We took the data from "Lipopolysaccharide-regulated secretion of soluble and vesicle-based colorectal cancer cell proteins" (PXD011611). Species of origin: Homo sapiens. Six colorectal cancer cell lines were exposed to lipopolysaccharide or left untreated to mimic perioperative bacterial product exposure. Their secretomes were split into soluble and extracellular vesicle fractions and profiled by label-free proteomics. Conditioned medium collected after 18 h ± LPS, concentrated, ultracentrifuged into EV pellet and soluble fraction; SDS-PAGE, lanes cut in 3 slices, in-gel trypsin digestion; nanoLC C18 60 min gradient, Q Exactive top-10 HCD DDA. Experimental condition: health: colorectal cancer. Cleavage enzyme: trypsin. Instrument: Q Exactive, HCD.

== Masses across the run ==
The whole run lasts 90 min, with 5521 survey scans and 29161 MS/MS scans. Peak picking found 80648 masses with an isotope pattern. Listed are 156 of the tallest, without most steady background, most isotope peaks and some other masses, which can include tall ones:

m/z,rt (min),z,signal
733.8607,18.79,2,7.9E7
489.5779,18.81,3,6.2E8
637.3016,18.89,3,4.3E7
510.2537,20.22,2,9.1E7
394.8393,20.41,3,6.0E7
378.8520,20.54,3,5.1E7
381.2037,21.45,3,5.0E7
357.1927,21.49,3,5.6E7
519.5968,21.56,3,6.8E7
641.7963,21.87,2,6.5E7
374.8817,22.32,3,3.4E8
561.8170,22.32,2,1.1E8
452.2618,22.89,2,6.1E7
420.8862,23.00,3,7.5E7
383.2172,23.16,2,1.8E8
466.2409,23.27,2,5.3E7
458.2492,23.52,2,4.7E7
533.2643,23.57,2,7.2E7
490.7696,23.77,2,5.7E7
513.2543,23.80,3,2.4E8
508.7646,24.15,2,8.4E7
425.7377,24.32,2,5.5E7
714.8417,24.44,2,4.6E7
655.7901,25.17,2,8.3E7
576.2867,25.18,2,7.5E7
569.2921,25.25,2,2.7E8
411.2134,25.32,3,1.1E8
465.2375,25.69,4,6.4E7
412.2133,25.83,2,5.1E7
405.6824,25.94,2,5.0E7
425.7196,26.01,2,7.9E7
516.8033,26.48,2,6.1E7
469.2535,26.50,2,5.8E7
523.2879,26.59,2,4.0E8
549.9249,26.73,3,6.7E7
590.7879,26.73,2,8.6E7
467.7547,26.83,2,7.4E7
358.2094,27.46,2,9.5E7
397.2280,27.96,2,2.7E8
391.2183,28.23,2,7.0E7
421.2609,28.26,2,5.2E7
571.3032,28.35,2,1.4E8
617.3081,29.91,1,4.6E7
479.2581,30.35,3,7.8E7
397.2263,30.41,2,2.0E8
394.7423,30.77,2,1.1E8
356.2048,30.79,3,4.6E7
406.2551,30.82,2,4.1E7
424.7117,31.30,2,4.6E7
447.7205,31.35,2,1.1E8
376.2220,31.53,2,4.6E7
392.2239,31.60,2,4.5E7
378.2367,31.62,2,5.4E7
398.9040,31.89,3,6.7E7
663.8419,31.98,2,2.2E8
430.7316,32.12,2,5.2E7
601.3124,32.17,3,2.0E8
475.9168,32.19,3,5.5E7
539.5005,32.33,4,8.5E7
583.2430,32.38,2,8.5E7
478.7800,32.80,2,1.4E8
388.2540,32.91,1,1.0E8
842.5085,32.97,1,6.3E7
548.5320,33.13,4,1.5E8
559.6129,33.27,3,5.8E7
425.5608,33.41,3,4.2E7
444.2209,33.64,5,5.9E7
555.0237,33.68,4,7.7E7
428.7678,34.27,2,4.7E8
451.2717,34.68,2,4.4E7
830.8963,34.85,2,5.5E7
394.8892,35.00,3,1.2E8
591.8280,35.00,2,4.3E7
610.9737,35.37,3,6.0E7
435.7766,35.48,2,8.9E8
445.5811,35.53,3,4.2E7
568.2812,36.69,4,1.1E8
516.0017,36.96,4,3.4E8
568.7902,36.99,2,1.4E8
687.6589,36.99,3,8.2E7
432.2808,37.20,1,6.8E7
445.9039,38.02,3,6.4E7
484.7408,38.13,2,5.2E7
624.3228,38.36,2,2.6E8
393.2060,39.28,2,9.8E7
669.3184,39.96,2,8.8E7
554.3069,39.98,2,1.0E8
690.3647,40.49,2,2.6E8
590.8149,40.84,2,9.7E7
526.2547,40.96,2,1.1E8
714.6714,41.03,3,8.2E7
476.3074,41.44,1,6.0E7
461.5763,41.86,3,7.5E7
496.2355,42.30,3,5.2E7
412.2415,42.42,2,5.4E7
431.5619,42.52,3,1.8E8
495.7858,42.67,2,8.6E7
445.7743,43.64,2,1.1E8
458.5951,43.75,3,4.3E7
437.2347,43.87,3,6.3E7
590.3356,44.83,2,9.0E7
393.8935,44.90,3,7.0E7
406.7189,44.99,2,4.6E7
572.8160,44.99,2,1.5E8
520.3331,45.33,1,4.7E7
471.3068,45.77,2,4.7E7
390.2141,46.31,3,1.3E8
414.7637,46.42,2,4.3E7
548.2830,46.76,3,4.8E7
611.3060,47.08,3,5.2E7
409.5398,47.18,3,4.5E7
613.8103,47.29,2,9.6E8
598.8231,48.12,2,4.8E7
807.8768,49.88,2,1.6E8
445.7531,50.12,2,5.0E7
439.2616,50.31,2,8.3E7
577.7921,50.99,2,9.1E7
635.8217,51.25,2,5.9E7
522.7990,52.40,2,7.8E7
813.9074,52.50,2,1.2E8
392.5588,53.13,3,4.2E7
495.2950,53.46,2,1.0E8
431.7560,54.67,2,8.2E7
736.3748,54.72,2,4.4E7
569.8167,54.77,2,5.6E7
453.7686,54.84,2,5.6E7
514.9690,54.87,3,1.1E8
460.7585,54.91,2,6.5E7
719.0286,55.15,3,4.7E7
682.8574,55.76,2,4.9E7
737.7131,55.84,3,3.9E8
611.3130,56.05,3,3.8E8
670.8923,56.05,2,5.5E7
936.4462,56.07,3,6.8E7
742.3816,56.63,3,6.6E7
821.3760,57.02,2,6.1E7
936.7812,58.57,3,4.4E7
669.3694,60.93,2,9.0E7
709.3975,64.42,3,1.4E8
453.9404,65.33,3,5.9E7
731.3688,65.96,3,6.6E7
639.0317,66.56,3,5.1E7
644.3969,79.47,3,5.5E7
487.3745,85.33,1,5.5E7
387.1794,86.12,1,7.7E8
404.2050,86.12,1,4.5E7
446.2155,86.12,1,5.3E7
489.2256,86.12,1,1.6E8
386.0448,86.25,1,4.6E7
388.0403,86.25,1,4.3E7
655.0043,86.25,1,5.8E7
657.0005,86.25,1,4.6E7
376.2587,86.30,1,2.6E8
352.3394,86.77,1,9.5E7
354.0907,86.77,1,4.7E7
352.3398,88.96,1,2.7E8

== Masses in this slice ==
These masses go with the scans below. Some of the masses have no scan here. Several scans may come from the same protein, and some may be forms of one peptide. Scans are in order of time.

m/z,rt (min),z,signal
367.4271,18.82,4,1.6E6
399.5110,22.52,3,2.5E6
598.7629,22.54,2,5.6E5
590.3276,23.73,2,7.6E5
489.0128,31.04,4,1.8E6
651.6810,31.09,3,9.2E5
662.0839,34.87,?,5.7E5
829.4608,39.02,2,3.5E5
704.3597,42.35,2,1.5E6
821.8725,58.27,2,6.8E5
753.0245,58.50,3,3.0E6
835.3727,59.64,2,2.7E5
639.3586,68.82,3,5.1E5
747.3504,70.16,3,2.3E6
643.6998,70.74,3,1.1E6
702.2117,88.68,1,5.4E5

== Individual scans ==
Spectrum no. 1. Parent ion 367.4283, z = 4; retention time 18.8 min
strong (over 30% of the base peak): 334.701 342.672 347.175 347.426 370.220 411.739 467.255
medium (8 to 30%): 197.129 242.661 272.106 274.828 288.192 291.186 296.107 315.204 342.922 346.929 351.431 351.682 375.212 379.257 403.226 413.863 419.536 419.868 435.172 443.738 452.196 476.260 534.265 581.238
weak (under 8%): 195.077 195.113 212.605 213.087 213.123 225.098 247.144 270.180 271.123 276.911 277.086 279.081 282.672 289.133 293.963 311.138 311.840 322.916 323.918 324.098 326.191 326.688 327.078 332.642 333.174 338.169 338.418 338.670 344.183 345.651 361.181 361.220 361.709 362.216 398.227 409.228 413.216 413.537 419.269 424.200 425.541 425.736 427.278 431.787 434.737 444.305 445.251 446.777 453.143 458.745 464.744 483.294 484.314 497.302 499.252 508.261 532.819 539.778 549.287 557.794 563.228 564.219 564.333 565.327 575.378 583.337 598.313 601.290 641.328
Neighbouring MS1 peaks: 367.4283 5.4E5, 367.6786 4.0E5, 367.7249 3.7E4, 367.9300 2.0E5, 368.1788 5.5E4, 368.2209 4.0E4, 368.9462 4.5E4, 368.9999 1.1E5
Putative peptide: KC[Carbamidomethyl]YEM[Oxidation]ASHLRR
Match confidence: fairly confident, 90%
Source protein: Profilin-1 (PFN1, P07737)
Marked peaks:
y(3): 444.31
y(4)++: 291.19
y(5)++: 334.70
y(6)++: 370.22
y(7)++: 443.74
y(8)++: 508.26
b(2): 289.13
b(3): 452.20
b(4): 581.24
y(3)-NH3: 427.28
y(4)-NH3: 564.33
y(4)-NH3++: 282.67
y(5)-NH3++: 326.19
y(6)-NH3++: 361.71
y(7)-CH4SO++: 411.74
y(7)-H2O++: 434.74
y(8)-CH4SO++: 476.26
y(8)-H2O++: 499.25
b(2)-H2O: 271.12
b(2)-NH3: 272.11
b(3)-NH3: 435.17
b(4)-H2O: 563.23
a(3): 424.20
precursor-CH4SO++++: 351.43
internal C[Carbamidomethyl]YE: 453.14
precursor-CH4SO++++ 13C: 351.68

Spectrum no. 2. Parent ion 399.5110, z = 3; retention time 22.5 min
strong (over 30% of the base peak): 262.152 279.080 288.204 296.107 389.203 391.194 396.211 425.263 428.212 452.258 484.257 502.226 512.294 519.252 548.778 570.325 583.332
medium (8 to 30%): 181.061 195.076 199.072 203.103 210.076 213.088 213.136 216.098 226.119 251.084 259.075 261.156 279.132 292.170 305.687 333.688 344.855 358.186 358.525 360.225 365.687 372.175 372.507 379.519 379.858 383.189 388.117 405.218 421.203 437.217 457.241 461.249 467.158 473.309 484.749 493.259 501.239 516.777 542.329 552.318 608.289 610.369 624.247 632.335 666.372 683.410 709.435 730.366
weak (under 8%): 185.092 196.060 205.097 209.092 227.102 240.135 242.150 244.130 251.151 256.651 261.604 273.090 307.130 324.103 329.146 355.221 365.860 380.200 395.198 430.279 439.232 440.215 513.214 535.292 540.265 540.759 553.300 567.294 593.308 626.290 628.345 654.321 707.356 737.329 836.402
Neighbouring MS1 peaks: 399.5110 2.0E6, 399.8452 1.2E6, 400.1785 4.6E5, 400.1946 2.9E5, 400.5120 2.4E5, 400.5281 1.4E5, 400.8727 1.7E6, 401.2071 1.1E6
Putative peptide: C[Carbamidomethyl]YE[Methyl]M[Oxidation]ASHLR
Match confidence: fairly confident, 90%
Source protein: Profilin-1 (PFN1, P07737)
Marked peaks:
y(2): 288.20
y(3): 425.26
y(3)++: 213.14
y(4): 512.29
y(4)++: 256.65
y(5): 583.33
y(5)++: 292.17
y(6): 730.37
y(6)++: 365.69
y(7)++: 437.22
b(2): 324.10
b(3): 467.16
y(6)-CH4SO: 666.37
y(6)-CH4SO++: 333.69
y(7)-CH4SO++: 405.22
y(7)-H2O++: 428.21
a(2): 296.11

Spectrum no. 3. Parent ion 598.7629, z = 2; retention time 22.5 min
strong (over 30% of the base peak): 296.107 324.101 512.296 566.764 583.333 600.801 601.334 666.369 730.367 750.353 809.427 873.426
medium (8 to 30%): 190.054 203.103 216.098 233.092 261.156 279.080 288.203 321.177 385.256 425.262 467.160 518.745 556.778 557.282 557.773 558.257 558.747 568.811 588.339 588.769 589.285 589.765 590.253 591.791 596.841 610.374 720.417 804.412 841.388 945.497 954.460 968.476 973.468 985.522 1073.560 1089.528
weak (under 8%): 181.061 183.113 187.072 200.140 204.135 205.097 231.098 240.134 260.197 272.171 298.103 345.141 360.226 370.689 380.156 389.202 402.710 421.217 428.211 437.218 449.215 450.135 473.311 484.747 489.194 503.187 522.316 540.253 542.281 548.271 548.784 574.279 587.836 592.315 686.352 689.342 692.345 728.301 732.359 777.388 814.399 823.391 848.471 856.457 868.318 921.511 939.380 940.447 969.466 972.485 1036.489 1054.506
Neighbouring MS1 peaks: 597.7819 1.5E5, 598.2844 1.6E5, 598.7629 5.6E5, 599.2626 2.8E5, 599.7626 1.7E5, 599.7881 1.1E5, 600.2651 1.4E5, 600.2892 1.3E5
The same neutral mass as scan 2, at another charge and at about the same time. The peaks in common include scan 2's b(2), b(3), y(2), y(3), y(4), y(5), y(6) and y(7)++.
Putative peptide: C[Carbamidomethyl]YE[Methyl]M[Oxidation]ASHLR
Match confidence: fairly confident, 90%
Source protein: Profilin-1 (PFN1, P07737)
Marked peaks:
y(2): 288.20
y(3): 425.26
y(4): 512.30
y(5): 583.33
y(6): 730.37
y(7): 873.43
y(7)++: 437.22
y(8): 1036.49
y(8)++: 518.75
b(2): 324.10
b(3): 467.16
y(6)-CH4SO: 666.37
y(7)-CH4SO: 809.43
y(7)-H2O++: 428.21
y(8)-CH4SO: 972.49
a(2): 296.11
precursor-CH4SO++: 566.76
precursor-NH3++: 590.25

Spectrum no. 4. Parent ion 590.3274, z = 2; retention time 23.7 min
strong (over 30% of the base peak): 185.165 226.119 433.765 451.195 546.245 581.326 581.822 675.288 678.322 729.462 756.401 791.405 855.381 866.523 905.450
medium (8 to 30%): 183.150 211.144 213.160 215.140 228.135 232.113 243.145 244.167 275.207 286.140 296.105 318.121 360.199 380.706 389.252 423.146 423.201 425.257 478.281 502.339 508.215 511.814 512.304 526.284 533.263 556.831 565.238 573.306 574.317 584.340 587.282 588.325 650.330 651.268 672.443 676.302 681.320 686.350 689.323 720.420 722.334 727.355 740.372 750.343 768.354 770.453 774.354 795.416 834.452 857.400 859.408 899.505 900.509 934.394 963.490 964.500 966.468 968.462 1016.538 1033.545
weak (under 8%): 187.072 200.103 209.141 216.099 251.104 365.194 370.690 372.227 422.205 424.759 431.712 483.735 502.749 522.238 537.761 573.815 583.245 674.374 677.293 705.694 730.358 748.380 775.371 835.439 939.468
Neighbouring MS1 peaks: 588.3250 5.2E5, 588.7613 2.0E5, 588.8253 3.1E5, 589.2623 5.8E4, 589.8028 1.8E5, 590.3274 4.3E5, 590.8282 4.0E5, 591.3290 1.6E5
Putative peptide: [Formyl]-EGVHGGLINKK
Match confidence: leaning, 80%
Source protein: Profilin-1 (PFN1, P07737), if the peptide is right
Marked peaks:
y(2): 275.21
y(3): 389.25
y(4): 502.34
y(6): 672.44
y(7): 729.46
y(8): 866.52
y(8)++: 433.77
y(10)++: 511.81
b(4): 451.20
b(5): 508.22
b(6): 565.24
b(7): 678.32
b(8): 791.41
b(9): 905.45
b(10): 1033.55
y(3)-NH3: 372.23
a(2): 187.07
a(3): 286.14
a(4): 423.20
a(7): 650.33
precursor-H2O++: 581.33
internal IN: 228.14
internal NK: 243.15
internal HGGL: 365.19
precursor-H2O++ 13C: 581.82

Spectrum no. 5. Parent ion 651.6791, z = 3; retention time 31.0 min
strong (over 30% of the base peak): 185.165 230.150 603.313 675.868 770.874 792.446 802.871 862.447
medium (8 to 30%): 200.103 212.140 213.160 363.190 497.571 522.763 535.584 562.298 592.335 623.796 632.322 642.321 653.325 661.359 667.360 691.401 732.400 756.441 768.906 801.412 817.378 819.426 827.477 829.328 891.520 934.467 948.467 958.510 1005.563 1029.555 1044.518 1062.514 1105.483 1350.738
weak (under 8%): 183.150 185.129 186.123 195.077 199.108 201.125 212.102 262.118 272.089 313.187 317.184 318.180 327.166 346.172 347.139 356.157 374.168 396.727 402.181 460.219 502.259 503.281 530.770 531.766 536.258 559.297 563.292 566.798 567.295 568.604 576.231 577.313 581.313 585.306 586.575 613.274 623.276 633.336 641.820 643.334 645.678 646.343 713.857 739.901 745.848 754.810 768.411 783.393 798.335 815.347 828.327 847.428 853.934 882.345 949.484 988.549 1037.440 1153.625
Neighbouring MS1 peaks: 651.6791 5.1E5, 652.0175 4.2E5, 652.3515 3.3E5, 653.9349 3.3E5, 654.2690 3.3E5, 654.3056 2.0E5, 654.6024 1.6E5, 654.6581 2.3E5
Putative peptide: TKSTGGAPTFNVTVTKTDK
Match confidence: confident, 99%
Source protein: Profilin-1 (PFN1, P07737)
Marked peaks:
y(3): 363.19
y(5): 592.34
y(6): 691.40
y(7): 792.45
y(7)++: 396.73
y(8): 891.52
y(9): 1005.56
y(9)++: 503.28
y(12): 1350.74
y(12)++: 675.87
y(14)++: 739.90
y(15)++: 768.41
y(17)++: 862.45
b(2): 230.15
b(3): 317.18
b(7): 603.31
b(9): 801.41
b(10): 948.47
b(11): 1062.51
b(11)++: 531.77
y(9)-NH3: 988.55
y(12)-NH3++: 667.36
y(17)-NH3++: 853.93
b(2)-H2O: 212.14
b(7)-H2O: 585.31
b(9)-H2O: 783.39
b(11)-H2O: 1044.52
b(11)-H2O++: 522.76
precursor-H2O+++: 645.68
internal PT: 199.11
internal VT: 201.13
internal FN: 262.12
internal GAPT: 327.17
internal PTFN: 460.22
y(15)++ 13C: 768.91

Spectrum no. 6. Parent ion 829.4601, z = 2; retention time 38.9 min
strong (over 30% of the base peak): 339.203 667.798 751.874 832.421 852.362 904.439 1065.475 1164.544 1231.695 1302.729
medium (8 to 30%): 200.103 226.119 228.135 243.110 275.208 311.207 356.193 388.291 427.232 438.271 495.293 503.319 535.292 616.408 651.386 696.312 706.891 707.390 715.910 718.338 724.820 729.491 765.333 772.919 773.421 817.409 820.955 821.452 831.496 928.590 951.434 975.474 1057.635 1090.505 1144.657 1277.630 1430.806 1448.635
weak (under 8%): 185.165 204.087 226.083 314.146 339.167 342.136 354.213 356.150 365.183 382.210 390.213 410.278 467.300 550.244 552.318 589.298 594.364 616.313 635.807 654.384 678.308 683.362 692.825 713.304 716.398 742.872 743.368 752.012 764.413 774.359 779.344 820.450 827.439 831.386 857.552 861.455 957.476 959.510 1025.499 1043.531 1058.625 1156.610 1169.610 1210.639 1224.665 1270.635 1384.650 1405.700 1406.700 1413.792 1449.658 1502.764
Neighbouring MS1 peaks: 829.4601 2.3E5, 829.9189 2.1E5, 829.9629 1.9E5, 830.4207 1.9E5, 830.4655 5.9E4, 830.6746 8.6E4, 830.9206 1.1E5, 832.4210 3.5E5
Putative peptide: INQQENSLTLEKLK
Match confidence: fairly confident, 85%
Source protein: Centromere protein F (CENPF, P49454)
Marked peaks:
y(3): 388.29
y(11): 1302.73
y(12): 1430.81
y(12)++: 715.91
y(13)++: 772.92
b(2): 228.14
b(3): 356.19
b(11): 1270.64
y(12)-H2O++: 706.89
y(12)-NH3++: 707.39
y(13)-NH3++: 764.41
b(3)-NH3: 339.17
precursor-H2O++: 820.45
precursor-NH3++: 820.96
y(13)++ 13C: 773.42
precursor-NH3++ 13C: 821.45
Likely interfering peptide: GVPGAIVNVSSQC[Carbamidomethyl]SQR (2+), giving b(5) 382.21, y(3) 390.21, b(6) 495.29, y(4) 550.24, b(7) 594.36, y(6) 765.33, y(7) 852.36, y(8) 951.43, y(9) 1065.48, y(10) 1164.54, y(11) 1277.63

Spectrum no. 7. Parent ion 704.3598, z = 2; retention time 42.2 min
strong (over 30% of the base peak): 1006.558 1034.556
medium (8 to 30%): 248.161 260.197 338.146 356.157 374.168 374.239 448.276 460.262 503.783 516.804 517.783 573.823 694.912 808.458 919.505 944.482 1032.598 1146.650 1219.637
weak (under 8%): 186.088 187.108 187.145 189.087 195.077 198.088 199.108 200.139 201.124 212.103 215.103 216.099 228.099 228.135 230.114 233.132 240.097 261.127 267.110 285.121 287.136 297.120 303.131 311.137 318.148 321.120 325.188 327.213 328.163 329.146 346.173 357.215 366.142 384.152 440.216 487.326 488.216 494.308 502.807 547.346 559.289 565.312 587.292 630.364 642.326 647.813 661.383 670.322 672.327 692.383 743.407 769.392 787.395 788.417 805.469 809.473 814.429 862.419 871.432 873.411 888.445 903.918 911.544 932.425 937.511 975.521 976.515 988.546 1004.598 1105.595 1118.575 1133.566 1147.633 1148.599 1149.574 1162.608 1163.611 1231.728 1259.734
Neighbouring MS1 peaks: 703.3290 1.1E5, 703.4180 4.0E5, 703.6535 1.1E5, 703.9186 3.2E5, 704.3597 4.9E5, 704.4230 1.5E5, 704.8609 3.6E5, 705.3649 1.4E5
Putative peptide: STGGAPT[Formyl]FNVTVTK
Match confidence: fairly confident, 90%
Source protein: Profilin-1 (PFN1, P07737)
Marked peaks:
y(2): 248.16
y(4): 448.28
y(5): 547.35
y(6): 661.38
y(7): 808.46
y(8): 937.51
y(9): 1034.56
y(9)++: 517.78
y(10): 1105.60
y(11): 1162.61
y(12): 1219.64
b(2): 189.09
b(4): 303.13
b(5): 374.17
b(3)-H2O: 228.10
b(4)-H2O: 285.12
b(5)-H2O: 356.16
a(5): 346.17
internal GGA: 186.09
internal TGG-H2O: 198.09
internal TGG: 216.10
internal TGGA: 287.14
internal PT[Formyl]FN: 488.22
y(11) 13C: 1163.61

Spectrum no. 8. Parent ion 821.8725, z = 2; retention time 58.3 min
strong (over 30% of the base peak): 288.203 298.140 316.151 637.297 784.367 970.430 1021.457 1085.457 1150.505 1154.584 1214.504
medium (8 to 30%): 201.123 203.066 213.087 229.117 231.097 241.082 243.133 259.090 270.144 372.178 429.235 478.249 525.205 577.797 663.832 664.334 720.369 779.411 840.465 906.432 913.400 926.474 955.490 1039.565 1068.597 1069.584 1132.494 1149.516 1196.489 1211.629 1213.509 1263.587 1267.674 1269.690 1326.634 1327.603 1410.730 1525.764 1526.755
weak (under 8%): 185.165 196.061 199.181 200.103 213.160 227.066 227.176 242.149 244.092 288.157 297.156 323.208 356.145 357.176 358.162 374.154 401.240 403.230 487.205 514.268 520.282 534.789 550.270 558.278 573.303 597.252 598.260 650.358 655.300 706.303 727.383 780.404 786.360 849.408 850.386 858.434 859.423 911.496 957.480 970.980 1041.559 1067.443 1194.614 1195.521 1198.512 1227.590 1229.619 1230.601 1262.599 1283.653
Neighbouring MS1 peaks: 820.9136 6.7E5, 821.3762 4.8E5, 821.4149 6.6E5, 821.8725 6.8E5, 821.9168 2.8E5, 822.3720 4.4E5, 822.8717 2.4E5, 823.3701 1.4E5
Putative peptide: DSLLQ[Deamidated]DGEFSM[Oxidation]DLR
Match confidence: fairly confident, 90%
Lower-ranked matches: DSLLQDGEFSM[Oxidation]DLR with an M+1 precursor - doubtful, 10%
Deamidation and a 13C precursor both add about 1 Da.
Source protein: Profilin-1 (PFN1, P07737)
Marked peaks for the first candidate:
y(2): 288.20
y(3): 403.23
y(4): 550.27
y(5): 637.30
y(6): 784.37
y(8): 970.43
y(9): 1085.46
y(10): 1214.50
b(2): 203.07
b(3): 316.15
b(4): 429.24
b(5): 558.28
y(5)-CH4SO: 573.30
y(6)-CH4SO: 720.37
y(7)-CH4SO: 849.41
y(8)-CH4SO: 906.43
y(9)-CH4SO: 1021.46
y(9)-H2O: 1067.44
y(10)-CH4SO: 1150.51
y(10)-H2O: 1196.49
y(11)-CH4SO: 1263.59
b(3)-H2O: 298.14
b(6)-H2O: 655.30
a(3): 288.16
a(4): 401.24
internal LL-CO: 199.18
internal SL: 201.12
internal LL: 227.18
internal DL: 229.12
internal LQ[Deamidated]: 243.13
internal LQ[Deamidated]D: 358.16

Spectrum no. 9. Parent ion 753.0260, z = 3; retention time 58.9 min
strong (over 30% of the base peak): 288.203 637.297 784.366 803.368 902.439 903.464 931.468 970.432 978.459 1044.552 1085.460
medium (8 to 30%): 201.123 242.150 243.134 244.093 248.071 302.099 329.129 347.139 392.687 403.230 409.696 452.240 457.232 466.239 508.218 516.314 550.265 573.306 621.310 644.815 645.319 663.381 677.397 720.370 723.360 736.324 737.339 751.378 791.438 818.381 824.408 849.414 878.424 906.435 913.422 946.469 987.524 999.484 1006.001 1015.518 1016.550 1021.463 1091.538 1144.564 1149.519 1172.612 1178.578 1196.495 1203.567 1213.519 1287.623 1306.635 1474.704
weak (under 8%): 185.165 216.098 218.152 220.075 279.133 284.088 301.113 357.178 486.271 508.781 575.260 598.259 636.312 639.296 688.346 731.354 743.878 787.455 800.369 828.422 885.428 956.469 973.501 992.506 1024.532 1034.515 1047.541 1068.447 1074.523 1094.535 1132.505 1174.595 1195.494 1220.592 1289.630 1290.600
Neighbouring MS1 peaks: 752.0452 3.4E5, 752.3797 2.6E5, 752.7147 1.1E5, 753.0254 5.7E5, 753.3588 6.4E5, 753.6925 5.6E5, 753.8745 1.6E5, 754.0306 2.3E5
Against scan 8, this peptide measures about 614.33 Da heavier. Shared peaks include scan 8's y(2), y(3), y(4), y(5), y(6), y(8) and y(9). Shifted by that mass: that scan's b(5) to 1172.61 (b(10) here).
Putative peptide: C[Carbamidomethyl]SVIRDSLLQDGEFSM[Oxidation]DLR
Match confidence: confident, 99%
Source protein: Profilin-1 (PFN1, P07737)
Marked peaks:
y(2): 288.20
y(3): 403.23
y(4): 550.27
y(5): 637.30
y(6): 784.37
y(6)++: 392.69
y(8): 970.43
y(9): 1085.46
y(10): 1213.52
b(2): 248.07
b(3): 347.14
b(6): 731.35
b(7): 818.38
b(7)++: 409.70
b(8): 931.47
b(8)++: 466.24
b(9): 1044.55
b(10): 1172.61
y(4)-CH4SO: 486.27
y(6)-CH4SO: 720.37
y(7)-CH4SO: 849.41
y(8)-CH4SO: 906.44
y(9)-CH4SO: 1021.46
y(10)-CH4SO: 1149.52
y(10)-NH3: 1196.50
y(10)-H2O++: 598.26
b(3)-H2O: 329.13
b(6)-H2O++: 357.18
b(7)-H2O: 800.37
b(8)-H2O++: 457.23
a(2): 220.08
internal SL: 201.12
internal QD-CO: 216.10
internal LQ: 242.15
internal QD: 244.09
internal DGE-H2O: 284.09
internal QDG: 301.11
internal DGE: 302.10

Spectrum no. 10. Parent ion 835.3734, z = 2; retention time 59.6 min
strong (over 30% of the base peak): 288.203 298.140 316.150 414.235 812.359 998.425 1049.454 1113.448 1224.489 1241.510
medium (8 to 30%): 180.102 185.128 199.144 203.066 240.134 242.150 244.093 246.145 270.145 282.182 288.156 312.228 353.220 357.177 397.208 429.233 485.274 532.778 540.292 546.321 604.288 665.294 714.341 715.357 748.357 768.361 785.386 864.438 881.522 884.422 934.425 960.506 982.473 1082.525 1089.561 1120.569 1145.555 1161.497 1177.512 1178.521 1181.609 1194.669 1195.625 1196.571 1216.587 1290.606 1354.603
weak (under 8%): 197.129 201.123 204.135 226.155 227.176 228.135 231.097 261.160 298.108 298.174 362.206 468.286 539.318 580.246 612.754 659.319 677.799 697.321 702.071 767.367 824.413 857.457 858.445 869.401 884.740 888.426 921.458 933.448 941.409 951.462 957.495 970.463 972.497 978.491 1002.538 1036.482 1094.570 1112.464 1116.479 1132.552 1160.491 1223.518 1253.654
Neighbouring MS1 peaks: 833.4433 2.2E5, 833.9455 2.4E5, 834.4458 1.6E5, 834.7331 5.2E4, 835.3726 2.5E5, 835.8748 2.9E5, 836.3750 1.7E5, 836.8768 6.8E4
Relative to scan 8, this peptide measures about 27.00 Da heavier. The peaks in common include scan 8's b(2), b(3), b(4) and y(2). Moved by the same mass: scan 8's y(10) to 1241.51.
Putative peptide: DSLLQDGEFS[Formyl]M[Oxidation]DLR
Match confidence: fairly confident, 90%
Source protein: Profilin-1 (PFN1, P07737)
Marked peaks:
y(2): 288.20
y(5): 665.29
y(6): 812.36
y(7): 941.41
y(8): 998.43
y(9): 1113.45
y(10): 1241.51
y(11): 1354.60
y(11)++: 677.80
b(2): 203.07
b(3): 316.15
b(4): 429.23
y(6)-CH4SO: 748.36
y(8)-CH4SO: 934.43
y(9)-CH4SO: 1049.45
y(10)-CH4SO: 1177.51
y(10)-NH3: 1224.49
y(10)-NH3++: 612.75
b(3)-H2O: 298.14
a(3): 288.16
internal LQD: 357.18
y(10)-CH4SO 13C: 1178.52

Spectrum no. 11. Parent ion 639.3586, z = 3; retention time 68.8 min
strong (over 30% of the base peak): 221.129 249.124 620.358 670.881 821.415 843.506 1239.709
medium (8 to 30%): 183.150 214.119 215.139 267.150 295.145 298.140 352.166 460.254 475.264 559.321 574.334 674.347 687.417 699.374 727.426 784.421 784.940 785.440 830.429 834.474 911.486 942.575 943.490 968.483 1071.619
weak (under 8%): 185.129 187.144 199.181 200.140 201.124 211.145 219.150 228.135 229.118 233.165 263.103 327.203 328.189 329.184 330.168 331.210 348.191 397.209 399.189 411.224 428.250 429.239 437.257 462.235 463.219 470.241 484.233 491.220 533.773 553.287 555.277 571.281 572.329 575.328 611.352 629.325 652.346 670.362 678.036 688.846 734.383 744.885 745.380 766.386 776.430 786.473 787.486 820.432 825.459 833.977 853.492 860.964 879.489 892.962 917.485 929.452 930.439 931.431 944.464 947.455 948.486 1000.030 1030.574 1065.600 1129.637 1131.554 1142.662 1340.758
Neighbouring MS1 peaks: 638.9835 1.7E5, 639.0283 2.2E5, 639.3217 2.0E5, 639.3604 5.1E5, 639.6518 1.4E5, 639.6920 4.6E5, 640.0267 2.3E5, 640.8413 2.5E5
Putative peptide: TFVN[Deamidated]ITPAEVGVLVGKDR
Match confidence: leaning, 80%
Lower-ranked matches: TFVNITPAEVGVLVGKDR with an M+1 precursor - doubtful, 15%
Deamidation and a 13C precursor both add about 1 Da.
Source protein: Profilin-1 (PFN1, P07737)
Marked peaks for the first candidate:
y(4): 475.26
y(5): 574.33
y(6): 687.42
y(8): 843.51
y(9): 942.58
y(10): 1071.62
y(11): 1142.66
y(12): 1239.71
y(12)++: 620.36
y(13): 1340.76
y(13)++: 670.88
y(14)++: 727.43
y(15)++: 784.94
y(16)++: 834.47
b(2): 249.12
b(3): 348.19
b(4): 463.22
y(12)-H2O++: 611.35
y(15)-NH3++: 776.43
a(2): 221.13
internal IT-CO: 187.14
internal N[Deamidated]I-CO: 201.12
internal IT: 215.14
internal N[Deamidated]I: 229.12
internal PAE: 298.14
internal VN[Deamidated]I: 328.19
internal N[Deamidated]IT: 330.17
internal PAEV: 397.21
internal TPAE: 399.19
internal VN[Deamidated]IT: 429.24
y(15)++ 13C: 785.44

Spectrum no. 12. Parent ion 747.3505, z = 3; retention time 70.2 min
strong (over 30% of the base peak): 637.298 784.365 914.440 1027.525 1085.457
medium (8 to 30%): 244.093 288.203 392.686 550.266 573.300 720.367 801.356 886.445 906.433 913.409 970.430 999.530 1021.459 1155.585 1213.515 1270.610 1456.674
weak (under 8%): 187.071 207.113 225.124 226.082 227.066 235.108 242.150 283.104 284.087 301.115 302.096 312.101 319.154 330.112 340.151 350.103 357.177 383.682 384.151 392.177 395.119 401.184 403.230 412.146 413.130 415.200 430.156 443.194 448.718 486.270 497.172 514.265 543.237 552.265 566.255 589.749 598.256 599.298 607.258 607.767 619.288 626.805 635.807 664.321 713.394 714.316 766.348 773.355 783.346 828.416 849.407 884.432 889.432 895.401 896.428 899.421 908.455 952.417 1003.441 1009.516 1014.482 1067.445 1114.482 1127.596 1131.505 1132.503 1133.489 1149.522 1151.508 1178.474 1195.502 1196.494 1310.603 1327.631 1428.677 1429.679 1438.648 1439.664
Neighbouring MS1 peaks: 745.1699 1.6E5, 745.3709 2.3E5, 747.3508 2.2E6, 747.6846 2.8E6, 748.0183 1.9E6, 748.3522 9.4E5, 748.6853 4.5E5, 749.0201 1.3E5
Compared with scan 9, this peptide measures about 17.03 Da lighter. Shared peaks include that scan's y(3), y(4), y(5), y(6), y(6)++, y(8), y(9) and y(10). Moved by the same mass, divided by the ion's charge: that scan's b(3) to 330.11, b(7) to 801.36, b(7)++ to 401.18, b(8) to 914.44, b(9) to 1027.53.
Putative peptide: C[Pyro-carbamidomethyl]SVIRDSLLQDGEFSM[Oxidation]DLR
Match confidence: leaning, 70%
Source protein: Profilin-1 (PFN1, P07737), if the peptide is right
Marked peaks:
y(2): 288.20
y(3): 403.23
y(4): 550.27
y(5): 637.30
y(5)++: 319.15
y(6): 784.37
y(6)++: 392.69
y(7): 913.41
y(8): 970.43
y(9): 1085.46
y(9)++: 543.24
y(10): 1213.52
y(10)++: 607.26
y(15)++: 899.42
b(3): 330.11
b(4): 443.19
b(5): 599.30
b(7): 801.36
b(7)++: 401.18
b(8): 914.44
b(9): 1027.53
b(9)++: 514.27
b(10): 1155.59
b(11): 1270.61
b(11)++: 635.81
b(12): 1327.63
b(12)++: 664.32
b(13): 1456.67
y(4)-CH4SO: 486.27
y(5)-CH4SO: 573.30
y(5)-H2O: 619.29
y(6)-CH4SO: 720.37
y(6)-H2O: 766.35
y(6)-H2O++: 383.68
y(7)-CH4SO: 849.41
y(7)-H2O: 895.40
y(8)-CH4SO: 906.43
y(8)-H2O: 952.42
y(9)-CH4SO: 1021.46
y(9)-H2O: 1067.45
y(10)-CH4SO: 1149.52
y(10)-H2O: 1195.50
y(10)-NH3: 1196.49
y(10)-H2O++: 598.26
b(3)-H2O: 312.10
b(7)-H2O: 783.35
b(7)-H2O++: 392.18
b(8)-H2O: 896.43
b(8)-H2O++: 448.72
b(9)-H2O: 1009.52
b(11)-H2O++: 626.81
b(12)-NH3: 1310.60
a(4): 415.20
a(8): 886.45
a(9): 999.53
a(13): 1428.68
internal GE: 187.07
internal FS-CO: 207.11
internal FS: 235.11
internal LQ: 242.15
internal QD: 244.09
internal DGE-H2O: 284.09
internal QDG: 301.12
internal DGE: 302.10
internal SM[Oxidation]D: 350.10
internal LQD: 357.18
internal QDGE: 430.16
internal FSM[Oxidation]D: 497.17
a(13) 13C: 1429.68

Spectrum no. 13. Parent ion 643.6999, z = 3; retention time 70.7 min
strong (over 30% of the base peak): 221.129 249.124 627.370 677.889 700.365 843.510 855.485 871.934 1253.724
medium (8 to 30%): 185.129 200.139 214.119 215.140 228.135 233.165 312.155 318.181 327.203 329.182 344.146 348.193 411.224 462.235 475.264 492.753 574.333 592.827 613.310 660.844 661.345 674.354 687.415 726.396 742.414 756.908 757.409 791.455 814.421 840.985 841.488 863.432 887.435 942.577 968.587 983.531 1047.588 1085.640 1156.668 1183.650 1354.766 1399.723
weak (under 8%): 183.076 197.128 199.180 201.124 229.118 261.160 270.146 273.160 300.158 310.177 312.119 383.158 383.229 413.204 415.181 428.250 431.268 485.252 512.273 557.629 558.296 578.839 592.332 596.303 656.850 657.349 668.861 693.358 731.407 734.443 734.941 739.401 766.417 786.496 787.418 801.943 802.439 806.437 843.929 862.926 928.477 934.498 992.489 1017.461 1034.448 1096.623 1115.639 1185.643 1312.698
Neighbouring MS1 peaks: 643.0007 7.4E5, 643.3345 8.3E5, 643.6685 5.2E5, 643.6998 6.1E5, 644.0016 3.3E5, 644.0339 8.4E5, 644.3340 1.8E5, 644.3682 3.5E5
Putative peptide: TFVNITPAE[Methyl]VGVLVGKDR
Match confidence: fairly confident, 90%
Source protein: Profilin-1 (PFN1, P07737)
Marked peaks:
y(4): 475.26
y(5): 574.33
y(6): 687.42
y(7): 786.50
y(8): 843.51
y(9): 942.58
y(10): 1085.64
y(11): 1156.67
y(11)++: 578.84
y(12): 1253.72
y(12)++: 627.37
y(13): 1354.77
y(13)++: 677.89
y(14)++: 734.44
y(15)++: 791.46
y(16)++: 840.99
b(2): 249.12
b(3): 348.19
b(4): 462.24
b(5)-NH3: 558.30
a(2): 221.13
internal IT-H2O: 197.13
internal NI-CO: 200.14
internal VN: 214.12
internal IT: 215.14
internal NI: 228.14
internal TPA: 270.15
internal E[Methyl]VG: 300.16
internal PAE[Methyl]: 312.16
internal VNI: 327.20
internal NIT: 329.18
internal ITPA: 383.23
internal PAE[Methyl]V: 411.22
internal TPAE[Methyl]: 413.20
internal VNIT: 428.25
y(14)++ 13C: 734.94
y(16)++ 13C: 841.49

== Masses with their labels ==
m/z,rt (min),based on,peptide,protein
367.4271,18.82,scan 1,KC[Carbamidomethyl]YEM[Oxidation]ASHLRR,PFN1
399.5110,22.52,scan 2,C[Carbamidomethyl]YE[Methyl]M[Oxidation]ASHLR,PFN1
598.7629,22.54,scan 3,C[Carbamidomethyl]YE[Methyl]M[Oxidation]ASHLR,PFN1
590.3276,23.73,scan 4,[Formyl]-EGVHGGLINKK (uncertain),"PFN1, if the peptide is right"
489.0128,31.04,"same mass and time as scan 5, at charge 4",TKSTGGAPTFNVTVTKTDK,PFN1
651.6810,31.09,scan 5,TKSTGGAPTFNVTVTKTDK,PFN1
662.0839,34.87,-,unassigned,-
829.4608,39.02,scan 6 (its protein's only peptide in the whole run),INQQENSLTLEKLK,CENPF (rests on one peptide)
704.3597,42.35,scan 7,STGGAPT[Formyl]FNVTVTK,PFN1
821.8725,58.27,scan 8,DSLLQ[Deamidated]DGEFSM[Oxidation]DLR,PFN1
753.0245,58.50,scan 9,C[Carbamidomethyl]SVIRDSLLQDGEFSM[Oxidation]DLR,PFN1
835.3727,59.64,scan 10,DSLLQDGEFS[Formyl]M[Oxidation]DLR,PFN1
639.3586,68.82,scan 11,TFVN[Deamidated]ITPAEVGVLVGKDR (uncertain),PFN1
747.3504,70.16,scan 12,C[Pyro-carbamidomethyl]SVIRDSLLQDGEFSM[Oxidation]DLR (uncertain),"PFN1, if the peptide is right"
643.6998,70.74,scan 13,TFVNITPAE[Methyl]VGVLVGKDR,PFN1
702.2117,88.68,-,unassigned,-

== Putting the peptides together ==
- Scans 1, 2, 3, 5, 7, 8, 9, 10, 11 and 13: 7 peptides of Profilin-1 (PFN1, P07737). These scans cover residues 39-56, 71-108 and 127-137 of its 140 residues. Scans 4 and 12 may belong here too.